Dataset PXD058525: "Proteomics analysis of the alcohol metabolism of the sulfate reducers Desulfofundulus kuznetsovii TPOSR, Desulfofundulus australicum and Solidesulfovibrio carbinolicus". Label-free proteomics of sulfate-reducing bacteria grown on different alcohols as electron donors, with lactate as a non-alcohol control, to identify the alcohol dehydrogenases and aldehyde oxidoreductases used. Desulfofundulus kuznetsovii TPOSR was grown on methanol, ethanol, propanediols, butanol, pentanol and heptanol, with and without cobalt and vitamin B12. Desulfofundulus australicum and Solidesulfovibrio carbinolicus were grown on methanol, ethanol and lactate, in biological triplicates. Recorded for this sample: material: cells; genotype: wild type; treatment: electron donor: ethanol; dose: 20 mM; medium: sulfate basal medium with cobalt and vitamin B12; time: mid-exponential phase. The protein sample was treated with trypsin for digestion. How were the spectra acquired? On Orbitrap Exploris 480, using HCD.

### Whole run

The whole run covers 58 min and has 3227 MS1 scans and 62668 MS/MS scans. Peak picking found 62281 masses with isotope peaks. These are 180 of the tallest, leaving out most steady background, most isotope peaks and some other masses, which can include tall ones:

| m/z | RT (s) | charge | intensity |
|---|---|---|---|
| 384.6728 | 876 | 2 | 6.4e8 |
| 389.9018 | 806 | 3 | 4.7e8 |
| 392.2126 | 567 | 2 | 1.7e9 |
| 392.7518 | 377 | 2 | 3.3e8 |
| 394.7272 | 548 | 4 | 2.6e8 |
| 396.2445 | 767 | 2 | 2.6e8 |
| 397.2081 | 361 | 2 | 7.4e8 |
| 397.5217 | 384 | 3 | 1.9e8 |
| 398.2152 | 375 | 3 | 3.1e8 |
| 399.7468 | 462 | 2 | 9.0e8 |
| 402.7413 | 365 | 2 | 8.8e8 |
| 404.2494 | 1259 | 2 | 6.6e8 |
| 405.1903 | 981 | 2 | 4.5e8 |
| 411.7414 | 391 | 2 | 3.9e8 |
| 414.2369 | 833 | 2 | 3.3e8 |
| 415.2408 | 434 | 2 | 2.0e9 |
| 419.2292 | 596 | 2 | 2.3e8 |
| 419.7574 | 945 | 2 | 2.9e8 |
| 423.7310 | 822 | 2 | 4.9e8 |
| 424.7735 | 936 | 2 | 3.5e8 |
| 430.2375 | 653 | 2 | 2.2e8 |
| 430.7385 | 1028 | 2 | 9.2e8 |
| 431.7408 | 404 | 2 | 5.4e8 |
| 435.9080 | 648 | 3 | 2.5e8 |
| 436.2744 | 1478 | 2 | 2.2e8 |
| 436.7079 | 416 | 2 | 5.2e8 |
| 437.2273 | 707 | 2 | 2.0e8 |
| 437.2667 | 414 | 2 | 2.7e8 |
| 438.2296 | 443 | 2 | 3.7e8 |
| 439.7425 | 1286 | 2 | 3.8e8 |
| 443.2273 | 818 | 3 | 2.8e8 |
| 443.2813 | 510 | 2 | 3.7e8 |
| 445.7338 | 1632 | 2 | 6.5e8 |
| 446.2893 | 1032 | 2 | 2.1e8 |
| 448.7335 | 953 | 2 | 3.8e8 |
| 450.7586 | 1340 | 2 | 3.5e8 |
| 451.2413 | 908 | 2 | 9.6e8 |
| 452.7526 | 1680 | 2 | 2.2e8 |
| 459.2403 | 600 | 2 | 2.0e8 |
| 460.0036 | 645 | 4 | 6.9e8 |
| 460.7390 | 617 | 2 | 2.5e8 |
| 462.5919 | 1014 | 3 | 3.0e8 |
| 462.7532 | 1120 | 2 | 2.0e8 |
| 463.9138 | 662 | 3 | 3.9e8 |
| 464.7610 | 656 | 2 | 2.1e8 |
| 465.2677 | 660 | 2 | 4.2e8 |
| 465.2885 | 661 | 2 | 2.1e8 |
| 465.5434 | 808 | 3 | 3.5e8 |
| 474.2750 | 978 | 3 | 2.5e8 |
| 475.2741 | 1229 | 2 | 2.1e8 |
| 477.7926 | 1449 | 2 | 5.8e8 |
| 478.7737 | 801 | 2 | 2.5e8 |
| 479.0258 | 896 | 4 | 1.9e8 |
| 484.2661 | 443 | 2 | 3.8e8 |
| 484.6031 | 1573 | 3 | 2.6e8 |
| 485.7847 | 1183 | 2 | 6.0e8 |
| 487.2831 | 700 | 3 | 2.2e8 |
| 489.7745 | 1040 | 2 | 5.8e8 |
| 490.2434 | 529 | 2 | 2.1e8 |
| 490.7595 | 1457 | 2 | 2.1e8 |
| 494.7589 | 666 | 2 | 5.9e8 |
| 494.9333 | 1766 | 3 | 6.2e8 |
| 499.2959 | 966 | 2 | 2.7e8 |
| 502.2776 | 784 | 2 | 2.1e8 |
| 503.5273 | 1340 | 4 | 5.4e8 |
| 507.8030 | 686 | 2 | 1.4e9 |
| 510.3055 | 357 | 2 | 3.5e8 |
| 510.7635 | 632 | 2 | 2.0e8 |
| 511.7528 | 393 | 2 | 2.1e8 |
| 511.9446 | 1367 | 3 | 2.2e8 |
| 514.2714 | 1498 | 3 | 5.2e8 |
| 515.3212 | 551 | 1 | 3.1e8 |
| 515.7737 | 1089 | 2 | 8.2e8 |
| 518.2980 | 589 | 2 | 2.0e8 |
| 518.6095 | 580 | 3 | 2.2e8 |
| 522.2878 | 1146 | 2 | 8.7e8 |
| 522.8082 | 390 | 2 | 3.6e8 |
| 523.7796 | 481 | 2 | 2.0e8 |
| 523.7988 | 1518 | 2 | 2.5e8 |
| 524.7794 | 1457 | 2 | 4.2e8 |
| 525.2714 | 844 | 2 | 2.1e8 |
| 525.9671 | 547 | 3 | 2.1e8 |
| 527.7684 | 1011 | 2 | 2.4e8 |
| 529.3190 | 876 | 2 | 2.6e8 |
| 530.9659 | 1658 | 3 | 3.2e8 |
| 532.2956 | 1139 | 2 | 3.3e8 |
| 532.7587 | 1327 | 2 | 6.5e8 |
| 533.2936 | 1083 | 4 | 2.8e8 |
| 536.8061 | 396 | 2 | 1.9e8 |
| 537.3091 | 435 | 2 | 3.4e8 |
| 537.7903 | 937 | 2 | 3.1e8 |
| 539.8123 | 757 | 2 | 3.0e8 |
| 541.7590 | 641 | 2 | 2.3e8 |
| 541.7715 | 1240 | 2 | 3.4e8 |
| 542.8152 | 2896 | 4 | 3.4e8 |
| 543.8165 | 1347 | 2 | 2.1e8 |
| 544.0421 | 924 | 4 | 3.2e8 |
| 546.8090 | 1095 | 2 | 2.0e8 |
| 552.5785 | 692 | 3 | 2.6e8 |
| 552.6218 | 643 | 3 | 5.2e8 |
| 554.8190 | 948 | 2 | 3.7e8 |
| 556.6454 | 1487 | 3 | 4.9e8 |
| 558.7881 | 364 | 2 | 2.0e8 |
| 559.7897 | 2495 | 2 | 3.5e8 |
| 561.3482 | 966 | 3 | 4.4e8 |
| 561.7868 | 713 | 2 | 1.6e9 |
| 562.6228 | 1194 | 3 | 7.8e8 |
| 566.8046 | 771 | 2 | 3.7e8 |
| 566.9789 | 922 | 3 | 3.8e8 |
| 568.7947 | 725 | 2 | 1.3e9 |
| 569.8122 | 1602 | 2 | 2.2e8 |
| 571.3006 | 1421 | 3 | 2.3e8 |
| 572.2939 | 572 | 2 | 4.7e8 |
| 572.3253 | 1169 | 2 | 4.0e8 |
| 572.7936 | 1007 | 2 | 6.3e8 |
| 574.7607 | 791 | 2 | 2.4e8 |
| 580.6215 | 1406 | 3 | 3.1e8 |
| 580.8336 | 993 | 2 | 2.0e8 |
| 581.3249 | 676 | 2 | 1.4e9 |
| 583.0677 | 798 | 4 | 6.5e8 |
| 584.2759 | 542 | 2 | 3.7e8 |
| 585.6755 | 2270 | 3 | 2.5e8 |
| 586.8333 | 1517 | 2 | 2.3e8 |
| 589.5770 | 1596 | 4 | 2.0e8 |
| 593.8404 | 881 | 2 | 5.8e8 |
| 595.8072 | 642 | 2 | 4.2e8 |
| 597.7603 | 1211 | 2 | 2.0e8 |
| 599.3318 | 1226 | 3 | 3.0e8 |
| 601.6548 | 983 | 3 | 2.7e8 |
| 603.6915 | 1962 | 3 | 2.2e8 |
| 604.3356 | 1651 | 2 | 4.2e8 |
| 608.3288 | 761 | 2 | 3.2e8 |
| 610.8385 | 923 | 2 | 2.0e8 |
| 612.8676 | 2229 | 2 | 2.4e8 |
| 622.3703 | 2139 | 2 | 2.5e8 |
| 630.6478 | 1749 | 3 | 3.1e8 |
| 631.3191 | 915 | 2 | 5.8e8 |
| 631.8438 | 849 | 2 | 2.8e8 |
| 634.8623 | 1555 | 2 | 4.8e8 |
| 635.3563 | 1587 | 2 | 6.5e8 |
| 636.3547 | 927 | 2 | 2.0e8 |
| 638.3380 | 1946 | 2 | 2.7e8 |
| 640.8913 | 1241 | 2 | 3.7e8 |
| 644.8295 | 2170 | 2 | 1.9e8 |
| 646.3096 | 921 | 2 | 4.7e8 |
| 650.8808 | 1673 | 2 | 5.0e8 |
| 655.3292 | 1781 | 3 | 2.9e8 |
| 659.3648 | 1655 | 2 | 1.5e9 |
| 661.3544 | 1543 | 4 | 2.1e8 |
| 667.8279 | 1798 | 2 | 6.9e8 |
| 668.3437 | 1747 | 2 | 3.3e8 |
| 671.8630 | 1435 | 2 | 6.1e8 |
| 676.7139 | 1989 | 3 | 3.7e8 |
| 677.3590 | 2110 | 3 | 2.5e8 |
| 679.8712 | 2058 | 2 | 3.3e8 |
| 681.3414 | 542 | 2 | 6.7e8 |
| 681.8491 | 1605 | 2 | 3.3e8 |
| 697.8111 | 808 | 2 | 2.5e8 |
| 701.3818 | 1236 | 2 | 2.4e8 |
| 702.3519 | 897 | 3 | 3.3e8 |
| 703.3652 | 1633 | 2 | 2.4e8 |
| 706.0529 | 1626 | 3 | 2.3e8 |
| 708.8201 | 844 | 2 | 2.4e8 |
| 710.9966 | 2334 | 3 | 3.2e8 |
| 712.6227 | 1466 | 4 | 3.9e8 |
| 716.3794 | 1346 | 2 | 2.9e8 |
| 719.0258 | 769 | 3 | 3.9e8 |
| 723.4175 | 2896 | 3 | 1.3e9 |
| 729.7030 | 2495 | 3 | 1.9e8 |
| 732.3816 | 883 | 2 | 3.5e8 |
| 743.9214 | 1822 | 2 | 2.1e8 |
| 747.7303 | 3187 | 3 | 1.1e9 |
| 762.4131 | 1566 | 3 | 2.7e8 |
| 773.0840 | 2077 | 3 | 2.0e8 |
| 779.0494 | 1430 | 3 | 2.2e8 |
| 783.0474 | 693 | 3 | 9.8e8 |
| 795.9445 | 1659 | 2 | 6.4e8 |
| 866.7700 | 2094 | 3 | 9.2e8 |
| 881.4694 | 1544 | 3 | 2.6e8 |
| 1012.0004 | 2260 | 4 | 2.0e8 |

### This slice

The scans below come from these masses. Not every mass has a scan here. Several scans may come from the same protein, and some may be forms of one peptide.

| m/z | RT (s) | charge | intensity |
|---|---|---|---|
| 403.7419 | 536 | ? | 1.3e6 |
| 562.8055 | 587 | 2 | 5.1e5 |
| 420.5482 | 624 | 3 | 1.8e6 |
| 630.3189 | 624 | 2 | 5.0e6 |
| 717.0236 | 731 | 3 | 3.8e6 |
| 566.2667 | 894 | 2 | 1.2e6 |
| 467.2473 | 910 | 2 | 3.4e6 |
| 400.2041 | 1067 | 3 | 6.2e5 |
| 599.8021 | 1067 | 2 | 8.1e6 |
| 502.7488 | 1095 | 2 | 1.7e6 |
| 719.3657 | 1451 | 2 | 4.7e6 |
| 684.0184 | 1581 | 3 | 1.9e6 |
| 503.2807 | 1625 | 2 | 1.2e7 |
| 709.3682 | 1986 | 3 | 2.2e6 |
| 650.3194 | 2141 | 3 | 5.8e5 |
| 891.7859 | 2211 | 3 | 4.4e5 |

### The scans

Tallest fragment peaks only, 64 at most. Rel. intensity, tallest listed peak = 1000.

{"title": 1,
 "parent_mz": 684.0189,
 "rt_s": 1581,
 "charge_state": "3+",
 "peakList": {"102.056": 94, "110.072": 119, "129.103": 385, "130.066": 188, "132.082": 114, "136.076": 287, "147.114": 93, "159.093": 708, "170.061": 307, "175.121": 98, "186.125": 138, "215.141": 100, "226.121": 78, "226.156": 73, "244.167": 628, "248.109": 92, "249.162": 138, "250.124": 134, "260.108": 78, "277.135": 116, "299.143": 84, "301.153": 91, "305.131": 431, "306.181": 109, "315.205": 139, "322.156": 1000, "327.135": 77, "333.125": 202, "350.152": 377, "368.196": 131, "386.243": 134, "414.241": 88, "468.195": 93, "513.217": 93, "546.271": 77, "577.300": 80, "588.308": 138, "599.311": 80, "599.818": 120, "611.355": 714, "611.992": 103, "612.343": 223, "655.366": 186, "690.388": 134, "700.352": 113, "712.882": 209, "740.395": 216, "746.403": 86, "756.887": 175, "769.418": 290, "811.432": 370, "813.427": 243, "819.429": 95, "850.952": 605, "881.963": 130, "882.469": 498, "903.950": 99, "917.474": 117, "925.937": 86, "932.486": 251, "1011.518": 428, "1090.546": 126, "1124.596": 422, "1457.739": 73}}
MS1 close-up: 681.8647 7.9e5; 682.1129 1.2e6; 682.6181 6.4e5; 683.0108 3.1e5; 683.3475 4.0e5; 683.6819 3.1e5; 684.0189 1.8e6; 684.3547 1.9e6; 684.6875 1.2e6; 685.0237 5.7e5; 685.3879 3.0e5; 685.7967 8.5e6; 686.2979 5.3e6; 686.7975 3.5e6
Interpreted peaks:
102.056 imm(E)
129.103 y1-H2O
136.076 imm(Y)
147.114 y1
159.093 imm(W)
186.125 internal GK
226.121 internal PQ
226.156 y2-H2O
244.167 y2
299.143 internal YY-CO
301.153 internal DGK
306.181 y6++
315.205 y3
322.156 a2
327.135 internal YY
350.152 b2
368.196 internal PQAA
386.243 y4
513.217 b3
611.355 y6
655.366 y13++
712.882 y14++
740.395 y7
769.418 y15++
811.432 y8
850.952 y16++
882.469 y9
903.950 b16++
932.486 y17++
1011.518 y10
1124.596 y11
Suggested sequence: WYYLDGKLEAAEPQAAPK
Match confidence: firm, 99%

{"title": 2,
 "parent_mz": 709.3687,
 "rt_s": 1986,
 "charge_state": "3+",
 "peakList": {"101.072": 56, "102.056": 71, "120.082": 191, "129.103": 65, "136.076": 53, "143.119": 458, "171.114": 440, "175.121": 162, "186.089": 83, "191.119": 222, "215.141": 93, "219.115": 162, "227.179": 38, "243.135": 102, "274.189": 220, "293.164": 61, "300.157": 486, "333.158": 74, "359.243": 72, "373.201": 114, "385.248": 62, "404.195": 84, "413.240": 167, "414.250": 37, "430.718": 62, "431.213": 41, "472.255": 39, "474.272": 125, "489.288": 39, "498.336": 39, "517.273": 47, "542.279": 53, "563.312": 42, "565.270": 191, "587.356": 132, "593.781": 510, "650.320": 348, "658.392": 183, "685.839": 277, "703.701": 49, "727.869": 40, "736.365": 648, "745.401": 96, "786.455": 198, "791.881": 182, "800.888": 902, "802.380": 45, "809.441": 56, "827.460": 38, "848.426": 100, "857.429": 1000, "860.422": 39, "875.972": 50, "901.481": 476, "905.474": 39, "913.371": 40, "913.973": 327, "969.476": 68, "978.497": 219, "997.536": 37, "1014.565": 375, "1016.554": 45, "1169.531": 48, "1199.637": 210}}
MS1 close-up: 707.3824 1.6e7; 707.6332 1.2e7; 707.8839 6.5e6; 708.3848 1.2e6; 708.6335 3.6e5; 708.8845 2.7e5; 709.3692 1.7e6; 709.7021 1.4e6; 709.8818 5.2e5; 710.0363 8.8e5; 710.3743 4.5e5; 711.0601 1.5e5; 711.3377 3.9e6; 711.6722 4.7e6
Interpreted peaks:
102.056 imm(E)
143.119 a2
171.114 b2
175.121 y1
215.141 internal LE-CO
227.179 internal IL
243.135 internal LE
274.189 y2
300.157 b3
373.201 y6++
385.248 a4
413.240 b4
430.718 y7++
565.270 y10++
593.781 y11++
650.320 y12++
685.839 y13++
736.365 y14++
745.401 y6
791.881 y15-H2O++
800.888 y15++
809.441 b8-H2O
827.460 b8
848.426 y16-H2O++
857.429 y16++
860.422 y7
913.973 y17++
978.497 y18++
1169.531 y11-NH3
Suggested sequence: GLEILETALGGPDDERGEVR
Match confidence: firm, 99%

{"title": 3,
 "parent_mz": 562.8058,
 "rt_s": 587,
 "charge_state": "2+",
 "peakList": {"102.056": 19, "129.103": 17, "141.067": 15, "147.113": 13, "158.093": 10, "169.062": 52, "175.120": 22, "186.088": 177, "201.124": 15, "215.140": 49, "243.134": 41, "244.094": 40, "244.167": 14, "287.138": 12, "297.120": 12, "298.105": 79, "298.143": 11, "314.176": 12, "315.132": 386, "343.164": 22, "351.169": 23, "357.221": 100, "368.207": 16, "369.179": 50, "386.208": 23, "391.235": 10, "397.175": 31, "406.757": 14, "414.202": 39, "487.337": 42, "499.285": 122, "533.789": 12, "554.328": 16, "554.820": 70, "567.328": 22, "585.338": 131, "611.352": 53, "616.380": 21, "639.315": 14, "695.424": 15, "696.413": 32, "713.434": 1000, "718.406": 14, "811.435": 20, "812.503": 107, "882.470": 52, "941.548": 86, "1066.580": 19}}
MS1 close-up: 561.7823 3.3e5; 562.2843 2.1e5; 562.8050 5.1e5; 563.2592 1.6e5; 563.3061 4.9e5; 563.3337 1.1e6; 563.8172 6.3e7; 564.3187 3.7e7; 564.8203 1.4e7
Relative to scan 1, the neutral mass is about 925.44 Da lighter. Shared peaks include scan 1's y1, y2, y6, y8 and y9.
Interpreted peaks:
102.056 imm(E)
129.103 y1-H2O
147.113 y1
215.140 a2
243.134 b2
244.167 y2
314.176 b3
611.352 y6
811.435 y8
882.470 y9
Suggested sequence: LEAAEPQAAPK
Match confidence: good, 90%

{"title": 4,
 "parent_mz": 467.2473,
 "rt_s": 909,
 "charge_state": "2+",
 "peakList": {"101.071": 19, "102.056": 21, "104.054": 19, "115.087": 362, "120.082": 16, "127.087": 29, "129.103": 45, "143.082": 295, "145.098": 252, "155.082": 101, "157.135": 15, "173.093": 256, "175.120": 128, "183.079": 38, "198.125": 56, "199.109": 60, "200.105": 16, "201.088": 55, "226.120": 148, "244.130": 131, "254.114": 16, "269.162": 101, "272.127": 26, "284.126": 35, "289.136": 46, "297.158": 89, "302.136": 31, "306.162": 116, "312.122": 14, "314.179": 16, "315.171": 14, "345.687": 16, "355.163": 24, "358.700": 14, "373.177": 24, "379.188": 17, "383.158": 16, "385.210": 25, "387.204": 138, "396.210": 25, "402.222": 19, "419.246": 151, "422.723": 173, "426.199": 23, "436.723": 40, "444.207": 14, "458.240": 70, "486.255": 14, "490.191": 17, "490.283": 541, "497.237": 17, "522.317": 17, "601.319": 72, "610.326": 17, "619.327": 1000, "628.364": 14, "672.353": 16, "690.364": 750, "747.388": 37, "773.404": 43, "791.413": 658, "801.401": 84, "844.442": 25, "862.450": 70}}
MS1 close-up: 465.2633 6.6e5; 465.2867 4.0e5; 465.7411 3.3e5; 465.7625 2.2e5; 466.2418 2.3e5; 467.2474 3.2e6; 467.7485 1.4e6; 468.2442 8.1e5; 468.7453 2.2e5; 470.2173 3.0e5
Interpreted peaks:
102.056 imm(E)
104.054 imm(M)
115.087 a2
143.082 b2
145.098 internal AT-CO
155.082 internal AT-H2O
173.093 internal AT
175.120 y1
183.079 internal AE-H2O
201.088 internal AE
226.120 b3-H2O
244.130 b3
254.114 internal AEA-H2O
272.127 internal AEA
284.126 internal TAE-H2O
289.136 y2-NH3
297.158 b4-H2O
302.136 internal TAE
306.162 y2
315.171 b4
345.687 y6++
385.210 internal AEAL
387.204 y7-H2O++
396.210 y7++
402.222 y3-NH3
419.246 y3
422.723 y8-H2O++
426.199 b5-H2O
444.207 b5
458.240 precursor-H2O++
490.283 y4
497.237 b6-H2O
601.319 y5-H2O
610.326 b7-H2O
619.327 y5
672.353 y6-H2O
690.364 y6
773.404 y7-H2O
791.413 y7
844.442 y8-H2O
862.450 y8
Suggested sequence: AATAEALMR
Match confidence: firm, 99%

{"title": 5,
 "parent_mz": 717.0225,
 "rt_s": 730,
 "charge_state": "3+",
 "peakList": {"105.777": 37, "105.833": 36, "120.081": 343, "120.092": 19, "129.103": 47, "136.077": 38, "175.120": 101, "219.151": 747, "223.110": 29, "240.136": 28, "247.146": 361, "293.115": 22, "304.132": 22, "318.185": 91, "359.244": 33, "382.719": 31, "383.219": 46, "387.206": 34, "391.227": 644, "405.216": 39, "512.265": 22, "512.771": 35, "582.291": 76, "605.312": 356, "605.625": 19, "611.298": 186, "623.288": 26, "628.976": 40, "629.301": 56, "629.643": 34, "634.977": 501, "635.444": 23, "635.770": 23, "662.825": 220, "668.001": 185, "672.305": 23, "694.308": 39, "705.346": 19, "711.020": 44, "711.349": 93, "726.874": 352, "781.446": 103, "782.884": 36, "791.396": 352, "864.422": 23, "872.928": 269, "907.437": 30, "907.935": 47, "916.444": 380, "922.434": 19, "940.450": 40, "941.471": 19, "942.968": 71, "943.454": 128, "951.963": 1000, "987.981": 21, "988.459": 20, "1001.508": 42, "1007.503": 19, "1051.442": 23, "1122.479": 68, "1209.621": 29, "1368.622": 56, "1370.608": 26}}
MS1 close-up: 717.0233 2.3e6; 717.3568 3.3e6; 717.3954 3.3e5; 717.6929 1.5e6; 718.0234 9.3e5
Interpreted peaks:
120.081 imm(F)
136.077 imm(Y)
175.120 y1
219.151 a2
247.146 b2
293.115 internal YE
318.185 b3
382.719 y6-NH3++
383.219 y3
387.206 b4-H2O
391.227 y6++
405.216 b4
512.265 y4
512.771 y9++
605.312 y11++
611.298 y16+++
634.977 y17+++
662.825 y12++
668.001 y18+++
711.020 precursor-H2O+++
711.349 precursor-NH3+++
726.874 y13++
781.446 y6
782.884 y14-NH3++
791.396 y14++
864.422 y15-NH3++
872.928 y15++
907.437 y16-H2O++
907.935 y16-NH3++
916.444 y16++
922.434 b8-H2O
940.450 b8
942.968 y17-H2O++
943.454 b17-H2O++
951.963 y17++
987.981 b18++
1001.508 y18++
1007.503 y9-NH3
1209.621 y11
1368.622 b13
Suggested sequence: FVASYEKDGQAGDIREHAR
Match confidence: firm, 99%

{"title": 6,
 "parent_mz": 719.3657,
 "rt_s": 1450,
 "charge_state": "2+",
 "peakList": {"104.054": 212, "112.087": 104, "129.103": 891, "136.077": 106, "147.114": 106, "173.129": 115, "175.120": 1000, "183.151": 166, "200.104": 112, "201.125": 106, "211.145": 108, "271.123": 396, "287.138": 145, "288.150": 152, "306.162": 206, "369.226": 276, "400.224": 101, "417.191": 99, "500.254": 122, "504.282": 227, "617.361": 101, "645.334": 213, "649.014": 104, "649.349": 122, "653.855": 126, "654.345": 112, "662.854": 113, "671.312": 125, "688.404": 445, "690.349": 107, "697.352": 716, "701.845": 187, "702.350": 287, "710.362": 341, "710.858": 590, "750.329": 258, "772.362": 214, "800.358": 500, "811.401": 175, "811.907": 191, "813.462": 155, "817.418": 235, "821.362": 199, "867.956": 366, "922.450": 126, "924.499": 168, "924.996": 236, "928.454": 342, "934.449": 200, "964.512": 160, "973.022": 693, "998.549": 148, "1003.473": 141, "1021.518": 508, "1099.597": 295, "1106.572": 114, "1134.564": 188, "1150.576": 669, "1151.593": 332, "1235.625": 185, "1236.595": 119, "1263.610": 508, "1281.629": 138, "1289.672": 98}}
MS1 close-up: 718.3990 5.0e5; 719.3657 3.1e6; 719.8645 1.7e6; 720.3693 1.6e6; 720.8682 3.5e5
Interpreted peaks:
104.054 imm(M)
112.087 imm(R-NH3)
173.129 internal IS-CO
175.120 y1
201.125 internal IS
271.123 b2-NH3
287.138 y2-NH3
288.150 b2
400.224 y3-NH3
417.191 b3
504.282 y4
617.361 y5
645.334 y11-NH3++
688.404 y6
710.362 precursor-H2O++
710.858 precursor-NH3++
750.329 b6
821.362 b7
934.449 b8
964.512 y8
1003.473 b9-H2O
1106.572 a10
1134.564 b10
1150.576 y10
1263.610 b11
Suggested sequence: MREGFEAISLER
Match confidence: firm, 99%
Apparently also in the isolation window: NPQTNASIMLPPR [z=2] - y3 369.226, y7 813.462, y9 998.549, y10 1099.597

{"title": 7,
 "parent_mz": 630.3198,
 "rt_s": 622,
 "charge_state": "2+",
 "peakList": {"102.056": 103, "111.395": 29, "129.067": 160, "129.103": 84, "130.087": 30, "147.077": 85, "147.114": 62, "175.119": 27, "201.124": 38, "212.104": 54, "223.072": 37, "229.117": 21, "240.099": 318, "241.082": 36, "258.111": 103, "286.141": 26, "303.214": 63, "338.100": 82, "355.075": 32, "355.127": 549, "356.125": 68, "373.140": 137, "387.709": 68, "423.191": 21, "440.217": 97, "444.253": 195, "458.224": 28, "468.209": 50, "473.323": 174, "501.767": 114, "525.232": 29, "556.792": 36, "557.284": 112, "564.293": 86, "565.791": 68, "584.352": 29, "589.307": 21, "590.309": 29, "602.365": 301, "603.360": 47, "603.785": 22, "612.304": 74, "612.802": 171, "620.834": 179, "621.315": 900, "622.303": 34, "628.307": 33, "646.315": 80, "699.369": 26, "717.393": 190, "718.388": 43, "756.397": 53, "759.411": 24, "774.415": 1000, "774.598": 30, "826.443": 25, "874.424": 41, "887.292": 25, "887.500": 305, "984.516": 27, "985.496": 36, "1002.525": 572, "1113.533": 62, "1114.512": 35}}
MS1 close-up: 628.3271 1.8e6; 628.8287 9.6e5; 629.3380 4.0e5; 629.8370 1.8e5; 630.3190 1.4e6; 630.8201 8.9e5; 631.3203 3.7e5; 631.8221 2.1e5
Interpreted peaks:
102.056 a1
129.103 y1-H2O
130.087 y1-NH3
147.114 y1
240.099 b2-H2O
241.082 b2-NH3
258.111 b2
286.141 internal DLG
303.214 y2
355.127 b3-H2O
373.140 b3
387.709 y7++
444.253 y8++
468.209 b4-H2O
473.323 y4
501.767 y9++
525.232 b5-H2O
556.792 y10-H2O++
557.284 y10-NH3++
565.791 y10++
584.352 y5-H2O
602.365 y5
621.315 precursor-H2O++
717.393 y6
756.397 y7-H2O
774.415 y7
887.500 y8
984.516 y9-H2O
985.496 y9-NH3
1002.525 y9
1113.533 b10
Suggested sequence: EQDLGDEGLRK
Match confidence: firm, 99%

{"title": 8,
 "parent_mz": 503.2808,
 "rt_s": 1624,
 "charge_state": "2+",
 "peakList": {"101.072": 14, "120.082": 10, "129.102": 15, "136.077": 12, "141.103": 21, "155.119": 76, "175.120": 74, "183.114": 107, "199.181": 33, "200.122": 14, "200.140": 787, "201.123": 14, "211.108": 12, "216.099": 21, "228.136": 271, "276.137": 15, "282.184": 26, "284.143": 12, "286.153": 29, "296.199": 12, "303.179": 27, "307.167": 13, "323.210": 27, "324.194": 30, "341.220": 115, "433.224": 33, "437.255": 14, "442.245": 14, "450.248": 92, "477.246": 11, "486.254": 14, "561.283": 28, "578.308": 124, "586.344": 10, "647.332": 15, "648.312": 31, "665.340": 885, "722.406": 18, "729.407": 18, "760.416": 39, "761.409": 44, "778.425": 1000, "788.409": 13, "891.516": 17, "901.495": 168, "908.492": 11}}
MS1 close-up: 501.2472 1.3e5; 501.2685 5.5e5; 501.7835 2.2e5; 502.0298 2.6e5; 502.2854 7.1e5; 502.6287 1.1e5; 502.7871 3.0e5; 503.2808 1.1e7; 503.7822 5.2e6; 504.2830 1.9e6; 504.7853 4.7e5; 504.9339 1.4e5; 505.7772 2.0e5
Interpreted peaks:
101.072 imm(Q)
120.082 imm(F)
175.120 y1
183.114 internal LS-H2O
200.140 a2
201.123 internal LS
211.108 b2-NH3
216.099 internal SQ
228.136 b2
276.137 internal QF
286.153 y2-NH3
303.179 y2
323.210 b3-H2O
324.194 b3-NH3
341.220 b3
433.224 y3-NH3
437.255 y7-H2O++
450.248 y3
561.283 y4-NH3
578.308 y4
647.332 y5-H2O
648.312 y5-NH3
665.340 y5
760.416 y6-H2O
778.425 y6
891.516 y7
Suggested sequence: NLLSQFQR
Match confidence: firm, 99%

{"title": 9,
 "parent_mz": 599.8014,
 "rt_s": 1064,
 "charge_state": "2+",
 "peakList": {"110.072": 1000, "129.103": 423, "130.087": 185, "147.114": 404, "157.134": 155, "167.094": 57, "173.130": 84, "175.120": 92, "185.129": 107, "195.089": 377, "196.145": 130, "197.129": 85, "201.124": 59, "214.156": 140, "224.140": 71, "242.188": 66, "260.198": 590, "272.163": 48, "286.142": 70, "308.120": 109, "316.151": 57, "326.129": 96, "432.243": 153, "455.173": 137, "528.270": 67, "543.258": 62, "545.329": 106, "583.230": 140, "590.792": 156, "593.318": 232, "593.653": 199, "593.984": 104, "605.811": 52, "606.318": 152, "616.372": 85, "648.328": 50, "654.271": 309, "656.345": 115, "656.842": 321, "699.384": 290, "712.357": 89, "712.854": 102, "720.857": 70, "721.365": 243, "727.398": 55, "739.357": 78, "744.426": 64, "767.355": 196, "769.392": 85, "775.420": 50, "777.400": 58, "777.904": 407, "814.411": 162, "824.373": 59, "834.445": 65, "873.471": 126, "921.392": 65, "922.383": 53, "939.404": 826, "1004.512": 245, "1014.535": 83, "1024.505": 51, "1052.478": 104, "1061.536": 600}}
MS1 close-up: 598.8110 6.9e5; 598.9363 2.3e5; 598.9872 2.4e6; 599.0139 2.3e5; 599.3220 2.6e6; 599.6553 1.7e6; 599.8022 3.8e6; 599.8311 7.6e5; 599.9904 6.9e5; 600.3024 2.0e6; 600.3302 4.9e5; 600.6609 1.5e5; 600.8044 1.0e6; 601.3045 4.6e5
Interpreted peaks:
110.072 imm(H)
129.103 y1-H2O
130.087 y1-NH3
147.114 y1
157.134 internal AL-CO
167.094 a2
185.129 internal AL
195.089 b2
242.188 y2-H2O
260.198 y2
286.142 internal LGD
308.120 b3-H2O
326.129 b3
432.243 y4
455.173 b4
545.329 y5
583.230 b5
590.792 precursor-H2O++
616.372 y6
654.271 b6
727.398 y7-NH3
739.357 a7
744.426 y7
767.355 b7
824.373 b8
873.471 y8
921.392 b9-H2O
922.383 b9-NH3
939.404 b9
1004.512 y9
1052.478 b10
1061.536 y10
Suggested sequence: HGMEQALGDLK
Match confidence: firm, 99%

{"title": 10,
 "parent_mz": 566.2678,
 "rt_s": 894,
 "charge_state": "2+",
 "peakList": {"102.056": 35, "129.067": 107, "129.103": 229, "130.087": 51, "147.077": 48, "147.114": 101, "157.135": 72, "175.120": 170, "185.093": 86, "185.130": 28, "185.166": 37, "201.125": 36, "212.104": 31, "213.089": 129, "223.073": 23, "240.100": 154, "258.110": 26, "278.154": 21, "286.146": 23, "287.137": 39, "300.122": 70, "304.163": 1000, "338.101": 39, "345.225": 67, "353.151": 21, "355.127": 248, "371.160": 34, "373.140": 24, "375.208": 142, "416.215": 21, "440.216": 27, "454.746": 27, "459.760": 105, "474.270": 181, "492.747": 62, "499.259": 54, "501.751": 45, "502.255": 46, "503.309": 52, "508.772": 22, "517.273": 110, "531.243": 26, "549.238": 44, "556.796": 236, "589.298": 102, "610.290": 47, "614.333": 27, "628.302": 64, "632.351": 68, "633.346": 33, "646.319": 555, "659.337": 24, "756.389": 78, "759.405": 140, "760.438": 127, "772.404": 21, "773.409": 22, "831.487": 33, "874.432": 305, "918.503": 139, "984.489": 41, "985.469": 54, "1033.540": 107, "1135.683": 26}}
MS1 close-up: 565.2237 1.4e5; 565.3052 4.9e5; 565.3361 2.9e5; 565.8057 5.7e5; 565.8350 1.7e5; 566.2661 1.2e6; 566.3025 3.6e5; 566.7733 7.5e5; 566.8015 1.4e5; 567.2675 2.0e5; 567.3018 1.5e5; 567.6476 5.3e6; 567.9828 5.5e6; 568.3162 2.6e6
Against scan 7, this peptide measures about 128.10 Da lighter. Shared peaks include that scan's b2 and b3. Shifted by that mass: scan 7's y4 to 345.225 (y3 here), y5 to 474.270 (y4 here), y6 to 589.298 (y5 here), y7 to 646.319 (y6 here), y8 to 759.405 (y7 here).
Interpreted peaks:
102.056 a1
175.120 y1
240.100 b2-H2O
258.110 b2
286.146 y5-H2O++
345.225 y3
355.127 b3-H2O
373.140 b3
474.270 y4
492.747 y9-H2O++
501.751 y9++
502.255 y9++ isotope
589.298 y5
646.319 y6
759.405 y7
874.432 y8
984.489 y9-H2O
985.469 y9-NH3
Suggested sequence: EQDLGDEGLR
Match confidence: good, 90%

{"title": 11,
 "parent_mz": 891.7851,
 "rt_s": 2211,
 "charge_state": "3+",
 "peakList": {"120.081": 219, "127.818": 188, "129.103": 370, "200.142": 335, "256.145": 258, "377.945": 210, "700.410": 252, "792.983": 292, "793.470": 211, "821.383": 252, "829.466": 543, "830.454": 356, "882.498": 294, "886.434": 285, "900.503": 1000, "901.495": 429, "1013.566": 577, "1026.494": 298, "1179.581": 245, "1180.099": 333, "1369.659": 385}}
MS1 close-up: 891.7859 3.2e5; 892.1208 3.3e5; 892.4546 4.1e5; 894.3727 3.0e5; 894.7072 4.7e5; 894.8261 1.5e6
Interpreted peaks:
120.081 imm(F)
700.410 y6
821.383 b14-H2O++
829.466 y7
900.503 y8
1013.566 y9
1179.581 y21++
Suggested sequence: QWFAWRDPEDSGALLAENQAIVR as its M+1 isotope
Match confidence: tentative, 60%

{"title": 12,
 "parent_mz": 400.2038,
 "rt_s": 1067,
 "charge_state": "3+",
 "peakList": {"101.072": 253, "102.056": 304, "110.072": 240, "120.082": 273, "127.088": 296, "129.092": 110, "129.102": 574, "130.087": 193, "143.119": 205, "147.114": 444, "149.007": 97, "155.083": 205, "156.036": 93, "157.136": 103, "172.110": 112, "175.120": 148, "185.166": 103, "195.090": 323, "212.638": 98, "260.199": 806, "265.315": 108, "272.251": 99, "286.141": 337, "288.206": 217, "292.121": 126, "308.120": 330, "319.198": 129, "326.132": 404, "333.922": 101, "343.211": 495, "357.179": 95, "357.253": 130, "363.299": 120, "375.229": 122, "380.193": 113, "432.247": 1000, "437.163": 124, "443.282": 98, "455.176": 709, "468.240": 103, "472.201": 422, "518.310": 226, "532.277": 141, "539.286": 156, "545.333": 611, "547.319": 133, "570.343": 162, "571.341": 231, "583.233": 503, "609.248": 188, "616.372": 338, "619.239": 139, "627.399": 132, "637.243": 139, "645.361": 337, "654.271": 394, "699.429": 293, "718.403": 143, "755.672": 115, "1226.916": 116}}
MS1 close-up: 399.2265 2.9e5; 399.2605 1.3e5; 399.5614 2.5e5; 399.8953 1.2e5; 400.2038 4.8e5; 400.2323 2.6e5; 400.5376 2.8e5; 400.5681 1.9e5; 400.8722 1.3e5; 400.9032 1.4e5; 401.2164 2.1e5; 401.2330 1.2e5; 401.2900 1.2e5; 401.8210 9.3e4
Same neutral mass as scan 9, at another charge and at about the same time. Recurring here: that scan's b4, b5, b6, y1, y2, y4, y5 and y6.
Interpreted peaks:
101.072 imm(Q)
102.056 imm(E)
110.072 imm(H)
129.102 y1-H2O
130.087 y1-NH3
147.114 y1
195.090 b2
260.199 y2
286.141 internal LGD
292.121 b5++
308.120 b3-H2O
326.132 b3
357.179 internal ALGD
375.229 y3
432.247 y4
437.163 b4-H2O
455.176 b4
545.333 y5
583.233 b5
616.372 y6
637.243 b6-NH3
654.271 b6
Suggested sequence: HGMEQALGDLK
Match confidence: firm, 99%

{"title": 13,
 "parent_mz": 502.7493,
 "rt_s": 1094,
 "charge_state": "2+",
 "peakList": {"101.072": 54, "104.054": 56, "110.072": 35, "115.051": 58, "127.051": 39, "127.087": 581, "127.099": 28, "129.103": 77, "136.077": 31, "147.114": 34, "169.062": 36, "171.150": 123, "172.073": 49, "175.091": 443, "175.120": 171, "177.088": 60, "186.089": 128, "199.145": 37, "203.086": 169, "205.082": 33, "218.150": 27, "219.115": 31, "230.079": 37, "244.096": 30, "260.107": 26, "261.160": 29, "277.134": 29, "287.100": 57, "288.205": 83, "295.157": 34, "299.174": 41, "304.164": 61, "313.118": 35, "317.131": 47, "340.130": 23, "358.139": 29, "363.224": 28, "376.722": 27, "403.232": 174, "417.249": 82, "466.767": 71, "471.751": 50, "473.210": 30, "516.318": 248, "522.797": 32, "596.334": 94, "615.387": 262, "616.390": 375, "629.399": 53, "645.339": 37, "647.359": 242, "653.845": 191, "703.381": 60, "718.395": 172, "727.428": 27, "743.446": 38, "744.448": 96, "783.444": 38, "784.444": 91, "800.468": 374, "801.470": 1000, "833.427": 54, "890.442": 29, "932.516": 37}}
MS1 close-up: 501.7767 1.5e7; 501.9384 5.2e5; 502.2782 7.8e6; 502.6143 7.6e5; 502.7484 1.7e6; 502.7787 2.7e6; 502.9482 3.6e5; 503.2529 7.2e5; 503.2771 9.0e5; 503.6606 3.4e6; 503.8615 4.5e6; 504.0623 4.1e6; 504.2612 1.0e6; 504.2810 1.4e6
Interpreted peaks:
104.054 imm(M)
115.051 b2
172.073 b3
175.120 y1
287.100 b4
288.205 y2
340.130 b5-H2O
358.139 b5
417.249 y3
516.318 y4
647.359 y5
718.395 y6
833.427 y7
890.442 y8
Suggested sequence: GGGDAMVELR
Match confidence: firm, 99%
Apparently also in the isolation window: AMGQLVVER [z=2] - b2 203.086, b3 260.107, y2 304.164, y3 403.232, y5 615.387, y6 743.446, y7 800.468

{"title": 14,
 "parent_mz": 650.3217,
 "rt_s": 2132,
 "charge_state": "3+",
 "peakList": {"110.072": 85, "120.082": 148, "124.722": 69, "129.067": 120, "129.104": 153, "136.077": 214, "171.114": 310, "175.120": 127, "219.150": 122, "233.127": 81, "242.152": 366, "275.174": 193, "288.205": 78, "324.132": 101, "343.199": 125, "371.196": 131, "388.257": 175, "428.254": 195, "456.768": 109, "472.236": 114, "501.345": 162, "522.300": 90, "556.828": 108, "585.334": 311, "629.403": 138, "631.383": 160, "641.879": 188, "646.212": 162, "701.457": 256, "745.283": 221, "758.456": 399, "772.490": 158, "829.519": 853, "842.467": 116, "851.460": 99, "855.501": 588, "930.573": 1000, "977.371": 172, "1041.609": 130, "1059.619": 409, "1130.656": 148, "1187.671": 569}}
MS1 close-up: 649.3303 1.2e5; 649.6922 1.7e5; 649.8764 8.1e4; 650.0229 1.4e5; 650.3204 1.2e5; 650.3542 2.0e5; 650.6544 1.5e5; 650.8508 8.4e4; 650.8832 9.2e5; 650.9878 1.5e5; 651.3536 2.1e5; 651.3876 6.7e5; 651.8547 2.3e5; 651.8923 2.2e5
Interpreted peaks:
110.072 imm(H)
136.077 imm(Y)
175.120 y1
288.205 y2
428.254 y7++
629.403 y5
646.212 b5
745.283 b6
855.501 y7
977.371 b8-H2O
1041.609 y9
Suggested sequence: DHDDYVYSVPELVELR
Match confidence: good, 90%
Apparently also in the isolation window: IGAETGASILLGAK [z=2] - b2 171.114, b3 242.152, y3 275.174, b4 371.196, y4 388.257, y5 501.345, y7 701.457, y9 829.519, y10 930.573, y11 1059.619, y12 1130.656, y13 1187.671

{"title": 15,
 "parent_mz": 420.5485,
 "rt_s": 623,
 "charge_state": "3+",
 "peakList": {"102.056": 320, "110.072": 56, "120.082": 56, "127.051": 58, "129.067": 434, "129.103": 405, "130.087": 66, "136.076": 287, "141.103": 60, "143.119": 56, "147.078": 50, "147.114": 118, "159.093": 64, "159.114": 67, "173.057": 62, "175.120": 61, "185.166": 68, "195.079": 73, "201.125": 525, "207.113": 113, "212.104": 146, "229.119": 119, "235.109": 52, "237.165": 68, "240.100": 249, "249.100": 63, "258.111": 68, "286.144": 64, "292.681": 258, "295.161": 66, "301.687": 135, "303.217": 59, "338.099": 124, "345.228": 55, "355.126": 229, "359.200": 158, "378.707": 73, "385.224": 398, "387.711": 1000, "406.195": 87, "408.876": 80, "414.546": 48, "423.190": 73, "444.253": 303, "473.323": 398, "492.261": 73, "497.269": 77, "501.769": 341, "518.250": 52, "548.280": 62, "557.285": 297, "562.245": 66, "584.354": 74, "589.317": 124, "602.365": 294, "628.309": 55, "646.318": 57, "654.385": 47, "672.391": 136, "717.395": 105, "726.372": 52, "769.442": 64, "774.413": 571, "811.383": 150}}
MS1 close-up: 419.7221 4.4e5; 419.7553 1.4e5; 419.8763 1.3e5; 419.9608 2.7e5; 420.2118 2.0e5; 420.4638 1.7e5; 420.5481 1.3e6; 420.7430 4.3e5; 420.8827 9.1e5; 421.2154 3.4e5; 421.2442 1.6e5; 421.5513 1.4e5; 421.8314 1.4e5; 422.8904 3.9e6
The same neutral mass as scan 7, at another charge and at about the same time. The peaks in common include that scan's y2, y4, y5, y6, y7, y7++, y8++ and y9++.
Interpreted peaks:
102.056 a1
129.103 y1-H2O
130.087 y1-NH3
147.114 y1
173.057 internal GD
201.125 internal DL-CO
229.119 internal DL
237.165 y4++
240.100 b2-H2O
258.111 b2
286.144 internal DLG
292.681 y5-H2O++
301.687 y5++
303.217 y2
355.126 b3-H2O
359.200 y6++
378.707 y7-H2O++
387.711 y7++
414.546 precursor-H2O+++
444.253 y8++
473.323 y4
501.769 y9++
557.285 y10-NH3++
584.354 y5-H2O
602.365 y5
717.395 y6
774.413 y7
Suggested sequence: EQDLGDEGLRK
Match confidence: firm, 99%

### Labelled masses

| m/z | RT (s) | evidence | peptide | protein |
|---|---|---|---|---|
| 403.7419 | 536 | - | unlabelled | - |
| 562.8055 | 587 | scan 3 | LEAAEPQAAPK | YchJ-like middle NTF2-like domain-containing protein (A0A4P6HNE0) |
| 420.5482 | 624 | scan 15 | EQDLGDEGLRK | Phosphatidylglycerol lysyltransferase C-terminal domain-containing protein (A0A4V0YQD5) |
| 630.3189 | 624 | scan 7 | EQDLGDEGLRK | Phosphatidylglycerol lysyltransferase C-terminal domain-containing protein (A0A4V0YQD5) |
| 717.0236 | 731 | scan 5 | FVASYEKDGQAGDIREHAR | YchJ-like middle NTF2-like domain-containing protein (A0A4P6HNE0) |
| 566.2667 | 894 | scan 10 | EQDLGDEGLR | Phosphatidylglycerol lysyltransferase C-terminal domain-containing protein (A0A4V0YQD5) |
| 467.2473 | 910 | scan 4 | AATAEALMR | YchJ-like middle NTF2-like domain-containing protein (A0A4P6HNE0) |
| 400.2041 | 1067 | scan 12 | HGMEQALGDLK | Uncharacterized protein (A0A4P6HQL6) |
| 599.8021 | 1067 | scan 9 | HGMEQALGDLK | Uncharacterized protein (A0A4P6HQL6) |
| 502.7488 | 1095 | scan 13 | GGGDAMVELR | Uncharacterized protein (A0A4P6HQL6) |
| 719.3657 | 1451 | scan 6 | MREGFEAISLER | Phosphatidylglycerol lysyltransferase C-terminal domain-containing protein (A0A4V0YQD5) |
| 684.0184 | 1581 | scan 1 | WYYLDGKLEAAEPQAAPK | YchJ-like middle NTF2-like domain-containing protein (A0A4P6HNE0) |
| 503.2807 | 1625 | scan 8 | NLLSQFQR | Phosphatidylglycerol lysyltransferase C-terminal domain-containing protein (A0A4V0YQD5) |
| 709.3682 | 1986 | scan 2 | GLEILETALGGPDDERGEVR | YchJ-like middle NTF2-like domain-containing protein (A0A4P6HNE0) |
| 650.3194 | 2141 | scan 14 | DHDDYVYSVPELVELR | Phosphatidylglycerol lysyltransferase C-terminal domain-containing protein (A0A4V0YQD5) |
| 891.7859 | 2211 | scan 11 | QWFAWRDPEDSGALLAENQAIVR as its M+1 isotope (uncertain) | Phosphatidylglycerol lysyltransferase C-terminal domain-containing protein (A0A4V0YQD5), if the peptide is right |

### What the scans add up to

- Scans 1, 2, 3, 4 and 5: 5 peptides of YchJ-like middle NTF2-like domain-containing protein (C3Y92_16480, A0A4P6HNE0, Solidesulfovibrio carbinolicus). These scans cover residues 29-37, 79-117 and 125-142 of its 166 residues.
- Scans 6, 7, 8, 10, 14 and 15: 5 peptides of Phosphatidylglycerol lysyltransferase C-terminal domain-containing protein (C3Y92_01170, A0A4V0YQD5, Solidesulfovibrio carbinolicus). These scans cover residues 1-12, 114-129, 138-145 and 262-272 of its 294 residues. Scan 11 may belong here too.
- Scans 9, 12 and 13: 2 peptides of Uncharacterized protein (C3Y92_14985, A0A4P6HQL6, Solidesulfovibrio carbinolicus). These scans cover residues 64-84 of its 94 residues.